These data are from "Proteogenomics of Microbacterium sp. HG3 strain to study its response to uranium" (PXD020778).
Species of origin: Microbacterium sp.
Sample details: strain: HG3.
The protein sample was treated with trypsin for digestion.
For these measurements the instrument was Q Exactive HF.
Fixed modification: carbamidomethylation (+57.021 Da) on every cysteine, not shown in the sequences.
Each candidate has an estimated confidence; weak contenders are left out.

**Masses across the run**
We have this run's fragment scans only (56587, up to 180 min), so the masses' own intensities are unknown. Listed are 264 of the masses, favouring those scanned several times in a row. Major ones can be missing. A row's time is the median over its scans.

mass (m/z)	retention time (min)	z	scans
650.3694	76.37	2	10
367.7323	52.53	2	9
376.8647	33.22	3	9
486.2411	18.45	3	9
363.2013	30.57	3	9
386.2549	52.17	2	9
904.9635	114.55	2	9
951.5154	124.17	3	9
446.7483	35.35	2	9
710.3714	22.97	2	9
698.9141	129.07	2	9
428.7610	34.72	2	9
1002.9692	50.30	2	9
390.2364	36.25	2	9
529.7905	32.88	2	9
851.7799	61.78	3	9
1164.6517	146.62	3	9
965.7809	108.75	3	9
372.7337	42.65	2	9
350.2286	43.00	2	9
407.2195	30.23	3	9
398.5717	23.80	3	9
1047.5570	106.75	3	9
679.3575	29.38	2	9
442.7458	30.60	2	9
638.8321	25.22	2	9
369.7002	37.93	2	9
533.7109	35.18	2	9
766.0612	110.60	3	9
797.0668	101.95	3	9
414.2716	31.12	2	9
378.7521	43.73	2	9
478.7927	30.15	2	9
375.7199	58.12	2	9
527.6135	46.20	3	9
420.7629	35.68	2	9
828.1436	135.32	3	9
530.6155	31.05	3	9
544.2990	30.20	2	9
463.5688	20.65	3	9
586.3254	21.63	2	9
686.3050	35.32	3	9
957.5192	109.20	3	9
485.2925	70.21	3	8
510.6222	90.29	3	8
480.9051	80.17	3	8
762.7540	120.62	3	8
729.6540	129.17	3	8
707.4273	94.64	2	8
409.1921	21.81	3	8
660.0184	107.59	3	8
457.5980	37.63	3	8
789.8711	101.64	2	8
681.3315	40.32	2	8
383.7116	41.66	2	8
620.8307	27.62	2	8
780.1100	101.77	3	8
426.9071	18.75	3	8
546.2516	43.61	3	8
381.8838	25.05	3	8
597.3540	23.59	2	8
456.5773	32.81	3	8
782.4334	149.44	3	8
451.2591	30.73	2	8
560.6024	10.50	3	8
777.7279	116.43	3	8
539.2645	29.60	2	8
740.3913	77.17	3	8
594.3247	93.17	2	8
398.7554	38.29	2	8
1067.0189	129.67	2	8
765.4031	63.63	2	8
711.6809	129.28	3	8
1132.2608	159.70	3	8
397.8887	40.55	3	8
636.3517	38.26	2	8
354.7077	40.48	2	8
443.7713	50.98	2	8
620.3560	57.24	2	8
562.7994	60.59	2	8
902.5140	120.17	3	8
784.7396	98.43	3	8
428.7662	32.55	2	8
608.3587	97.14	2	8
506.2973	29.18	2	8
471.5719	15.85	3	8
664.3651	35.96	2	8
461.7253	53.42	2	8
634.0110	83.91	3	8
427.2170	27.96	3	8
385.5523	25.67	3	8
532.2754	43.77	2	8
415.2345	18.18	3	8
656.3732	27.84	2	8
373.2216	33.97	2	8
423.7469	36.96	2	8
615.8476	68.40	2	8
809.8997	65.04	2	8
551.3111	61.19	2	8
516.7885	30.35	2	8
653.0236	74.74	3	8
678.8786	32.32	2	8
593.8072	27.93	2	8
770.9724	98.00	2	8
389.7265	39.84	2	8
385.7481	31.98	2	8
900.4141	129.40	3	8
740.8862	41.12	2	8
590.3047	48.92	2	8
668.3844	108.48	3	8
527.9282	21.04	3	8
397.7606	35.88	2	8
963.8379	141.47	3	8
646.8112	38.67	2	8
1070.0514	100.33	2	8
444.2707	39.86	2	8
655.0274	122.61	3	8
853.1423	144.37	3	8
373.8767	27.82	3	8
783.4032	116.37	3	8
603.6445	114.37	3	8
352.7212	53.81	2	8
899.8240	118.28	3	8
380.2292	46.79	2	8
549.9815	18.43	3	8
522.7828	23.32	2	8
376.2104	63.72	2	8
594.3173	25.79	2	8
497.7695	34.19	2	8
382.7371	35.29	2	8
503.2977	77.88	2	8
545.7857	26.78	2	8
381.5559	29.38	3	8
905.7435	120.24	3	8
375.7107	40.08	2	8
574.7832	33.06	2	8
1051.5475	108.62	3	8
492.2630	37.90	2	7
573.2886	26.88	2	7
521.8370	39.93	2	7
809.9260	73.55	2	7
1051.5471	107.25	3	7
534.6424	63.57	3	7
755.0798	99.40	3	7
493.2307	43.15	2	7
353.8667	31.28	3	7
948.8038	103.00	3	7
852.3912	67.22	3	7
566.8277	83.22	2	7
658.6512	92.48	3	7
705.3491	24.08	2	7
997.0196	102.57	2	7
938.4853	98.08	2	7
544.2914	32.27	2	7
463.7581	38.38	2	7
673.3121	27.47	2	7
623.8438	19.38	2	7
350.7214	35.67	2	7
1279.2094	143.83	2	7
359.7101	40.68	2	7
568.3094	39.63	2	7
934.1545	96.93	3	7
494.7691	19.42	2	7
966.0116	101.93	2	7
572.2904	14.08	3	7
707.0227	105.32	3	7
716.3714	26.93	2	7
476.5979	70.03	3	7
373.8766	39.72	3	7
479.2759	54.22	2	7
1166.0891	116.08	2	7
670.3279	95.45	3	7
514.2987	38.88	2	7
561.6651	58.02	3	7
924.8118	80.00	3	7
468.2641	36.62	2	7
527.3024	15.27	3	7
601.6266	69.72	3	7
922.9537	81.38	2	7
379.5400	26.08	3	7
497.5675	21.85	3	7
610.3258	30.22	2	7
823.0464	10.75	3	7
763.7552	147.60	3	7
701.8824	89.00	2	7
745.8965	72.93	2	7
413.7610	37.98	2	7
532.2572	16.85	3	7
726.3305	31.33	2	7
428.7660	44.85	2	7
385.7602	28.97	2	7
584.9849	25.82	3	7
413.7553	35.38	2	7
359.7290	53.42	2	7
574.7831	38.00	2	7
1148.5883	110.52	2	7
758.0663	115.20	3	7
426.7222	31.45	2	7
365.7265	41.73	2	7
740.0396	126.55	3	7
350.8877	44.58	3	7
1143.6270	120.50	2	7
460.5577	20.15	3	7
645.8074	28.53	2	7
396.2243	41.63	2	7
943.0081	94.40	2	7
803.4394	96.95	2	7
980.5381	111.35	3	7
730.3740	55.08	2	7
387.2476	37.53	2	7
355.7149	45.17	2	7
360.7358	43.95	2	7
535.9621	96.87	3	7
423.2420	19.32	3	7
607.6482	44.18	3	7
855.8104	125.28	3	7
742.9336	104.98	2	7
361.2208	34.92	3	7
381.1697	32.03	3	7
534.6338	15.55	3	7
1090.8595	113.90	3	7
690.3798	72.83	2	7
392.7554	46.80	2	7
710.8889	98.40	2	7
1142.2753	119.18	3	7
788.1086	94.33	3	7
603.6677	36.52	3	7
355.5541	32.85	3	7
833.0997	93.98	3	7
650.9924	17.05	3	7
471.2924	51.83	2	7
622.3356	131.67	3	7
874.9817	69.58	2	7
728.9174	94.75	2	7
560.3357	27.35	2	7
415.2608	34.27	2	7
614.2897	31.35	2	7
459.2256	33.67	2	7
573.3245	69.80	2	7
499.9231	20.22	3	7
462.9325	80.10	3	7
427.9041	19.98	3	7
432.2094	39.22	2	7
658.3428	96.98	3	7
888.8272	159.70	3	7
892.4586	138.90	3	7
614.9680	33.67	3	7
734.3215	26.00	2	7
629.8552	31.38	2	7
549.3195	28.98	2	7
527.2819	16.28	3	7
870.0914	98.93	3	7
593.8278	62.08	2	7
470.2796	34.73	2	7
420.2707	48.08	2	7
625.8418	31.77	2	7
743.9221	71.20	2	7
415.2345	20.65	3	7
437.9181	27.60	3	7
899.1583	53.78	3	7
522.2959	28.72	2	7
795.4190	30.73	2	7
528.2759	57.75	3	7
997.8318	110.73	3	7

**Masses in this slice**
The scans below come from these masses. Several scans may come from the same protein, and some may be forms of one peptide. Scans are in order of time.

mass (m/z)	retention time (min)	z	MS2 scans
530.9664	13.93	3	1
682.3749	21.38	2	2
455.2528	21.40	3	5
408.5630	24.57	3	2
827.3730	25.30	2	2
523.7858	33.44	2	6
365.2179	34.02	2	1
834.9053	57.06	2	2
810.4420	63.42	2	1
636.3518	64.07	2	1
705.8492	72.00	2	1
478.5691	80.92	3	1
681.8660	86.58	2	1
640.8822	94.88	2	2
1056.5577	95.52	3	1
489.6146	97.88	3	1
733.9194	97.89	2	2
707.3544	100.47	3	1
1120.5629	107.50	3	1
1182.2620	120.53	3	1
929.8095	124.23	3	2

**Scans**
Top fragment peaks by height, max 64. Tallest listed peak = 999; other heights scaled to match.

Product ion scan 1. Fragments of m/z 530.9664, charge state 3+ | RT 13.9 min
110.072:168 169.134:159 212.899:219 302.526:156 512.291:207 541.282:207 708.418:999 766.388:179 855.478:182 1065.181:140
Peak annotations:
512.291  y4
708.418  y6
541.282  b5
766.388  b8-H2O
110.072  imm(H)
What it could be: {"ARGQQVGSVPVHSLR": "60%", "something else": "40%"}

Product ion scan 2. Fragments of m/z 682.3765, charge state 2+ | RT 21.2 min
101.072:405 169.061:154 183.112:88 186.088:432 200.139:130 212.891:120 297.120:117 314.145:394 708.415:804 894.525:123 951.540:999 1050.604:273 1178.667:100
Peak annotations:
708.415  y6
894.525  y8
951.540  y9
1050.604  y10
1178.667  y11
186.088  b2
314.145  b3
169.061  b2-NH3
297.120  b3-NH3
101.072  imm(Q)
What it could be: {"GQQVGSVPVHSLR": "90%"}

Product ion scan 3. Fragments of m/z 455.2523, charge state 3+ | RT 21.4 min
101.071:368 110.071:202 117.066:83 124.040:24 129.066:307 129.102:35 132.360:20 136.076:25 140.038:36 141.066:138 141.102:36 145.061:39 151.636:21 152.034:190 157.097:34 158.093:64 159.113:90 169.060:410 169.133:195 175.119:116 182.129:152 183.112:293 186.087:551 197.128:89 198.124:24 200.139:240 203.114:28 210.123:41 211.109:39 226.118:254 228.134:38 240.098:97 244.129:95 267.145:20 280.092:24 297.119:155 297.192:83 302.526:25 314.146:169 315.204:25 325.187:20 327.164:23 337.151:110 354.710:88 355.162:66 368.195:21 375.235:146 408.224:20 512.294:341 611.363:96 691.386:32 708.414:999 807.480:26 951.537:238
The same neutral mass as scan 2, in a different charge state and at about the same time. The peaks in common include that scan's b2, b3, y6 and y9.
Peak annotations:
175.119  y1
375.235  y3
512.294  y4
611.363  y5
708.414  y6
354.710  y6(2+)
807.480  y7
951.537  y9
186.087  b2
314.146  b3
691.386  y6-NH3
169.060  b2-NH3
297.119  b3-NH3
158.093  a2
117.066  int GS-CO
129.102  int VG-CO
145.061  int GS
157.097  int VG
169.133  int VP-CO
197.128  int VP
200.139  int QV-CO
226.118  int VGS-H2O
228.134  int QV
244.129  int VGS
101.071  imm(Q)
110.071  imm(H)
What it could be: {"GQQVGSVPVHSLR": "99%"}

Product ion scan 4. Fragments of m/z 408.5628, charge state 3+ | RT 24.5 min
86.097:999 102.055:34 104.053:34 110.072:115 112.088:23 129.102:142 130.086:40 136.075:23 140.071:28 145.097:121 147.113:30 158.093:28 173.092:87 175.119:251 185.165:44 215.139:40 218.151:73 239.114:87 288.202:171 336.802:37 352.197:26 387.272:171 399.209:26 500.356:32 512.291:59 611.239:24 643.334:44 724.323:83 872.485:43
Peak annotations:
175.119  y1
288.202  y2
387.272  y3
500.356  y4
872.485  y7
215.139  b2
352.197  b3
724.323  b6
158.093  y1-NH3
239.114  int TH
86.097  imm(L/I)
102.055  imm(E)
110.072  imm(H)
112.088  imm(R-NH3)
What it could be: {"LTHQEDIVLR": "99%"}
From: ROK family transcriptional regulator (PWF71_04870, A0AAJ6AQM3, Microbacterium maritypicum)

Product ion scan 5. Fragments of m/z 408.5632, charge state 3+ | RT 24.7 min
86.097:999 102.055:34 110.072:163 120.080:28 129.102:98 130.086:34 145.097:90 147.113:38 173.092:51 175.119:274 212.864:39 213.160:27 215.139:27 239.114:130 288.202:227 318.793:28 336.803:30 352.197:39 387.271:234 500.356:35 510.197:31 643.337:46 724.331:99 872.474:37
Same precursor as scan 4 and at about the same time. Recurring here: that scan's b2, b3, b6, y1, y2, y3, y4 and y7.
Peak annotations:
175.119  y1
288.202  y2
387.271  y3
500.356  y4
872.474  y7
215.139  b2
352.197  b3
724.331  b6
213.160  int IV
239.114  int TH
510.197  int HQED
86.097  imm(L/I)
102.055  imm(E)
110.072  imm(H)
What it could be: {"LTHQEDIVLR": "99%"}
From: ROK family transcriptional regulator (PWF71_04870, A0AAJ6AQM3, Microbacterium maritypicum)

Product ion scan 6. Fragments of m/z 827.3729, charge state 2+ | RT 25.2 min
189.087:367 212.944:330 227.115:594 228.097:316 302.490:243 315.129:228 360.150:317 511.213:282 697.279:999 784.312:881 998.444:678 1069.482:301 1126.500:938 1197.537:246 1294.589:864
Peak annotations:
227.115  y2
697.279  y6
784.312  y7
998.444  y9
1069.482  y10
1126.500  y11
1197.537  y12
1294.589  y13
189.087  b2
360.150  b4
228.097  b3-H2O
511.213  b6-NH3
What it could be: {"STGNPAGATISPDEEHA": "99%"}
From: Putative pre-16S rRNA nuclease (MLI01_19110, A0A4Y4B5U9, Microbacterium maritypicum)

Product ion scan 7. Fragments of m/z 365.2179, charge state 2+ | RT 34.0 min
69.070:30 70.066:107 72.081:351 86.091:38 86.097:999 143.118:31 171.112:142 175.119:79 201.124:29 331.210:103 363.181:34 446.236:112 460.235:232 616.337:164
Peak annotations:
175.119  y1
331.210  y3
446.236  y4
616.337  y6
171.112  b2
143.118  a2
72.081  imm(V)
86.097  imm(L/I)
What it could be: {"LGIDVGR": "99%"}
From: Putative pre-16S rRNA nuclease (MLI01_19110, A0A4Y4B5U9, Microbacterium maritypicum)

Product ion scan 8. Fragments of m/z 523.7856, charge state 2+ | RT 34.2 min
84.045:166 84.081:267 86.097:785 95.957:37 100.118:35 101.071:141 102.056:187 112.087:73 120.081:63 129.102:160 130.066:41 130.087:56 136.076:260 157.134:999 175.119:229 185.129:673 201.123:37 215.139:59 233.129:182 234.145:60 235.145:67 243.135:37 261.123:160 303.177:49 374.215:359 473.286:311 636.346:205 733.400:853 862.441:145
Peak annotations:
175.119  y1
303.177  y3
374.215  y4
473.286  y5
636.346  y6
733.400  y7
862.441  y8
185.129  b2
157.134  a2
215.139  int LE-CO
233.129  int PY-CO
243.135  int LE
261.123  int PY
84.045  imm(E-H2O)
86.097  imm(L/I)
102.056  imm(E)
112.087  imm(R-NH3)
136.076  imm(Y)
What it could be: {"ALEPYVAAGR": "99%"}

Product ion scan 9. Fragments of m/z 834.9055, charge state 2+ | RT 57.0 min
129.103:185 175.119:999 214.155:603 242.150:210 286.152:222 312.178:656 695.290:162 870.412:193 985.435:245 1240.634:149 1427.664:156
Peak annotations:
175.119  y1
312.178  y2
870.412  y8
985.435  y9
242.150  b2
214.155  a2
What it could be: {"QIIESLDSAIGDDHR": "90%"}

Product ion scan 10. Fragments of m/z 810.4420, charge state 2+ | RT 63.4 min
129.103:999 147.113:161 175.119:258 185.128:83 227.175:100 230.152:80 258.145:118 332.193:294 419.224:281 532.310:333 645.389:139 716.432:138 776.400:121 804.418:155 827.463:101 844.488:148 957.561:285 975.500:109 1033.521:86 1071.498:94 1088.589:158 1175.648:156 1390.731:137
Peak annotations:
147.113  y1
332.193  y3
419.224  y4
532.310  y5
645.389  y6
716.432  y7
844.488  y8
957.561  y9
1175.648  y11
1390.731  y13
230.152  b2
776.400  b7
975.500  b9
1088.589  b10
129.103  y1-H2O
258.145  y2-NH3
827.463  y8-NH3
185.128  int AI
227.175  int IL
What it could be: {"KTTNSMIQAILSGQK": "99%"}
From: Sugar ABC transporter substrate-binding protein (PWF71_03990, A0AAJ6APM6, Microbacterium maritypicum)

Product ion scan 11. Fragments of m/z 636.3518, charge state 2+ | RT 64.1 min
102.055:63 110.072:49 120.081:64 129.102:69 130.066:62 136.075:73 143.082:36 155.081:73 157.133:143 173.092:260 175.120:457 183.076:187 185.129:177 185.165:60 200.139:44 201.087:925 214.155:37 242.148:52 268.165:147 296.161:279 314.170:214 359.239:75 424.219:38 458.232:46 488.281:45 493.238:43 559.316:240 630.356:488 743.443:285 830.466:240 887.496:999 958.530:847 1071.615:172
Peak annotations:
175.120  y1
359.239  y3
488.281  y4
559.316  y5
630.356  y6
743.443  y7
830.466  y8
887.496  y9
958.530  y10
1071.615  y11
201.087  b2
314.170  b3
183.076  b2-H2O
296.161  b3-H2O
424.219  b5-H2O
102.055  a1
173.092  a2
143.082  int AA
157.133  int AL-CO
185.129  int AL
242.148  int LAG
What it could be: {"EALAGSLAAEALR": "99%"}

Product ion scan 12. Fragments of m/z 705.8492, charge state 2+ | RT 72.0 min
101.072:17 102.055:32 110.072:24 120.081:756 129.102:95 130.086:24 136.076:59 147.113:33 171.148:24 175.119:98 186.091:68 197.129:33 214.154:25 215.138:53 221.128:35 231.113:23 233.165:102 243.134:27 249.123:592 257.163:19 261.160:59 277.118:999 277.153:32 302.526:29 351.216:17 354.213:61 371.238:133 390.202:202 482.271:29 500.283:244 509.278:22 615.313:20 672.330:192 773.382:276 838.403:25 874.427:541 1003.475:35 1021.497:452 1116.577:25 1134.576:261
Peak annotations:
175.119  y1
371.238  y3
500.283  y4
615.313  y5
672.330  y6
773.382  y7
874.427  y8
1021.497  y9
1134.576  y10
277.118  b2
390.202  b3
257.163  y2-NH3
354.213  y3-NH3
482.271  y4-H2O
1003.475  y9-H2O
1116.577  y10-H2O
249.123  a2
197.129  int PV
215.138  int EL-CO
233.165  int LF-CO
243.134  int EL
261.160  int LF
102.055  imm(E)
120.081  imm(F)
What it could be: {"FELFTTGDEPVR": "99%"}

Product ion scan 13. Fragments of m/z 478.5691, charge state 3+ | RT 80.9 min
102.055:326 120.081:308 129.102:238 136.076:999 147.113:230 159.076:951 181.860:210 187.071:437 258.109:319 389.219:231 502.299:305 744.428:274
Peak annotations:
147.113  y1
389.219  y3
502.299  y4
744.428  y6
187.071  b2
258.109  b3
129.102  y1-H2O
159.076  a2
102.055  imm(E)
What it could be: {"DAAAEMTELLNQK": "99%"}
From: Sugar ABC transporter substrate-binding protein (PWF71_03990, A0AAJ6APM6, Microbacterium maritypicum)

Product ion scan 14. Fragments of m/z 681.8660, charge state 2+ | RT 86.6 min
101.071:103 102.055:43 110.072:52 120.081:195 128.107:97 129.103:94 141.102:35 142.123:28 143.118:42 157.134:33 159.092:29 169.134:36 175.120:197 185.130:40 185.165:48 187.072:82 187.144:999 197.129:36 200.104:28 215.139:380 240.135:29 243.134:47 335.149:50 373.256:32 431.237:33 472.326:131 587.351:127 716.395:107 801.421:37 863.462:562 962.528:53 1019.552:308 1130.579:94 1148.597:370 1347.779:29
Peak annotations:
175.120  y1
373.256  y3
472.326  y4
587.351  y5
716.395  y6
863.462  y7
962.528  y8
1019.552  y9
1148.597  y10
215.139  b2
1130.579  y10-H2O
197.129  b2-H2O
187.144  a2
187.072  int EG
243.134  int LE
102.055  imm(E)
120.081  imm(F)
What it could be: {"TLEGVFEDVVVR": "99%"}
From: ROK family transcriptional regulator (PWF71_04870, A0AAJ6AQM3, Microbacterium maritypicum)

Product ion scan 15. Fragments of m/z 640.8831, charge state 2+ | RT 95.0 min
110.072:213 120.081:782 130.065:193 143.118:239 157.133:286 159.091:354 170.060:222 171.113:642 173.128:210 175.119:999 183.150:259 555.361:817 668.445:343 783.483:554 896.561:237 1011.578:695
Peak annotations:
175.119  y1
555.361  y5
668.445  y6
896.561  y8
1011.578  y9
171.113  b2
143.118  a2
What it could be: {"LGVDLDLPVLAR": "99%"}
From: ROK family transcriptional regulator (PWF71_04870, A0AAJ6AQM3, Microbacterium maritypicum)

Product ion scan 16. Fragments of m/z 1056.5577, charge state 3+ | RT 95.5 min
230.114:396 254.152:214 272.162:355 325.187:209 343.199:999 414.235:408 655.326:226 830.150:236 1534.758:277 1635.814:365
Peak annotations:
655.326  y6
1534.758  y15
1635.814  y16
272.162  b3
343.199  b4
254.152  b3-H2O
325.187  b4-H2O
230.114  int TQ
What it could be: {"ISAALADPAPLNWVITGDSITHGLVHTQGGR": "60%", "something else": "40%"}

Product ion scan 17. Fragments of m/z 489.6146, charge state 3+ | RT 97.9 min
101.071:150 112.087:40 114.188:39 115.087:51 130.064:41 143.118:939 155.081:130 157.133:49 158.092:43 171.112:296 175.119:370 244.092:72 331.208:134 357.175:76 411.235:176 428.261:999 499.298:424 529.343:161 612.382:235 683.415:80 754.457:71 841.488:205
Peak annotations:
175.119  y1
331.208  y3
428.261  y4
499.298  y5
612.382  y6
683.415  y7
754.457  y8
841.488  y9
171.112  b2
158.092  y1-NH3
411.235  y4-NH3
143.118  a2
155.081  int PG
244.092  int DQ
357.175  int LDQ
101.071  imm(Q)
112.087  imm(R-NH3)
What it could be: {"GILDQVSAALAPGVR": "99%"}

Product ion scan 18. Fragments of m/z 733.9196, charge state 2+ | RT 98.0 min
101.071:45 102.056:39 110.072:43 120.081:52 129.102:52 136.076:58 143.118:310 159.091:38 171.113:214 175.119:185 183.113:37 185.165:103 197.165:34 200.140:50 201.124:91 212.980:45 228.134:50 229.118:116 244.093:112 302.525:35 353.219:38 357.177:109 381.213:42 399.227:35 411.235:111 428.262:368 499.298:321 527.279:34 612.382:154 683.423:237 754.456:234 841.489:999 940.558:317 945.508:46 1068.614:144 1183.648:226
Same neutral mass as scan 17, in a different charge state and at about the same time. Recurring here: that scan's b2, y1, y4, y5, y6, y7, y8 and y9.
Peak annotations:
175.119  y1
428.262  y4
499.298  y5
612.382  y6
683.423  y7
754.456  y8
841.489  y9
940.558  y10
1068.614  y11
1183.648  y12
171.113  b2
399.227  b4
527.279  b5
411.235  y4-NH3
381.213  b4-H2O
143.118  a2
200.140  int QV-CO
201.124  int LD-CO
228.134  int QV
229.118  int LD
244.093  int DQ
353.219  int ALAP
357.177  int LDQ
101.071  imm(Q)
What it could be: {"GILDQVSAALAPGVR": "99%"}

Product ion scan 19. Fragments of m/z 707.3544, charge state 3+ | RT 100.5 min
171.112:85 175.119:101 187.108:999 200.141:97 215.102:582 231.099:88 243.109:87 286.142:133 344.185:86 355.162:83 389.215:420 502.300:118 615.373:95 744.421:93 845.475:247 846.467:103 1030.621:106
Against scan 13, this peptide measures about 686.36 Da heavier. Recurring here: scan 13's y3, y4 and y6.
Peak annotations:
389.215  y3
502.300  y4
615.373  y5
744.421  y6
845.475  y7
215.102  b2
286.142  b3
344.185  b7(2+)
187.108  a2
171.112  int VA
231.099  int TE
243.109  int NQ
What it could be: {"DVATATKDAAAEMTELLNQK": "90%"}
From: Sugar ABC transporter substrate-binding protein (PWF71_03990, A0AAJ6APM6, Microbacterium maritypicum)

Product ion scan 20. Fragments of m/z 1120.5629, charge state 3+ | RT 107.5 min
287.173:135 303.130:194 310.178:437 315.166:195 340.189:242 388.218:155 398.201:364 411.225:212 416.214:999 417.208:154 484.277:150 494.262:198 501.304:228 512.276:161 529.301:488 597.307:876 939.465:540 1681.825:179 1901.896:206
Peak annotations:
310.178  y2
597.307  y5
939.465  y9
1681.825  y16
1901.896  y18
416.214  b4
529.301  b5
398.201  b4-H2O
512.276  b5-NH3
388.218  a4
501.304  a5
303.130  int TSN
315.166  int SNI
340.189  int PEI
411.225  int APEI
What it could be: {"ITSNIFTAPEIATVGYGVKDVEDGVADGMVYK": "60%", "something else": "40%"}

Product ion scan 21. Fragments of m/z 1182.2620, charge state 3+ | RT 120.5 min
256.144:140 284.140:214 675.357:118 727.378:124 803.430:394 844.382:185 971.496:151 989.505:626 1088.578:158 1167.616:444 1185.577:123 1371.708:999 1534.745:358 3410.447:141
Peak annotations:
675.357  y7
803.430  y9
989.505  y10
1088.578  y11
1371.708  y13
1534.745  y14
727.378  b7
971.496  b9
1167.616  b11
256.144  int PW-CO
284.140  int PW
What it could be: {"AAKPDMLPFPVPGDAEFQVYPWVWGAGGEIATK": "90%"}
From: Sugar ABC transporter substrate-binding protein (PWF71_03990, A0AAJ6APM6, Microbacterium maritypicum)

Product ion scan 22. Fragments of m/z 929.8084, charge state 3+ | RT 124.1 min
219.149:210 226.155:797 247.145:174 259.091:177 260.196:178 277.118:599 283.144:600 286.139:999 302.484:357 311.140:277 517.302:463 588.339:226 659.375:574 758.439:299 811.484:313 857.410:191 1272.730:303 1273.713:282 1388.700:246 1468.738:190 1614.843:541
Peak annotations:
260.196  y2
517.302  y5
588.339  y6
659.375  y7
758.439  y8
1388.700  y13
286.139  b3
What it could be: {"ADVFEELGLEAPKTWDDIVAAGEAIK": "90%"}
From: Sugar ABC transporter substrate-binding protein (PWF71_03990, A0AAJ6APM6, Microbacterium maritypicum)

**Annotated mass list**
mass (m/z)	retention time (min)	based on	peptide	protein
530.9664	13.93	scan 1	ARGQQVGSVPVHSLR (uncertain)	-
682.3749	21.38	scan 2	GQQVGSVPVHSLR	-
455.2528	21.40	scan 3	GQQVGSVPVHSLR	-
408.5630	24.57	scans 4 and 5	LTHQEDIVLR	ROK family transcriptional regulator (A0AAJ6AQM3)
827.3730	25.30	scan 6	STGNPAGATISPDEEHA	Putative pre-16S rRNA nuclease (A0A4Y4B5U9)
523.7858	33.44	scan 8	ALEPYVAAGR	-
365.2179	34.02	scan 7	LGIDVGR	Putative pre-16S rRNA nuclease (A0A4Y4B5U9)
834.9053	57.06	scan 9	QIIESLDSAIGDDHR	-
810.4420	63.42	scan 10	KTTNSMIQAILSGQK	Sugar ABC transporter substrate-binding protein (A0AAJ6APM6)
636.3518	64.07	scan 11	EALAGSLAAEALR	-
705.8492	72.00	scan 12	FELFTTGDEPVR	-
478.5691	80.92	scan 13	DAAAEMTELLNQK	Sugar ABC transporter substrate-binding protein (A0AAJ6APM6)
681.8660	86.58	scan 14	TLEGVFEDVVVR	ROK family transcriptional regulator (A0AAJ6AQM3)
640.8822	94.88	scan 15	LGVDLDLPVLAR	ROK family transcriptional regulator (A0AAJ6AQM3)
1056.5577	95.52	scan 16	ISAALADPAPLNWVITGDSITHGLVHTQGGR (uncertain)	-
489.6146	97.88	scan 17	GILDQVSAALAPGVR	-
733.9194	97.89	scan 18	GILDQVSAALAPGVR	-
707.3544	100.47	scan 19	DVATATKDAAAEMTELLNQK	Sugar ABC transporter substrate-binding protein (A0AAJ6APM6)
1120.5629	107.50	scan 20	ITSNIFTAPEIATVGYGVKDVEDGVADGMVYK (uncertain)	-
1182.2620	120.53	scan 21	AAKPDMLPFPVPGDAEFQVYPWVWGAGGEIATK	Sugar ABC transporter substrate-binding protein (A0AAJ6APM6)
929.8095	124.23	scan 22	ADVFEELGLEAPKTWDDIVAAGEAIK	Sugar ABC transporter substrate-binding protein (A0AAJ6APM6)

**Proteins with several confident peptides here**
- Scans 4, 5, 14 and 15: 3 peptides of ROK family transcriptional regulator (PWF71_04870, A0AAJ6AQM3, Microbacterium maritypicum). These scans cover residues 206-217 and 360-381 of its 395 residues.
- Scans 6 and 7: 2 peptides of Putative pre-16S rRNA nuclease (MLI01_19110, A0A4Y4B5U9, Microbacterium maritypicum). These scans cover residues 10-16 and 141-157 of its 157 residues.
- Scans 10, 13, 19, 21 and 22: 5 peptides of Sugar ABC transporter substrate-binding protein (PWF71_03990, A0AAJ6APM6, Microbacterium maritypicum). These scans cover residues 159-217 and 395-429 of its 429 residues.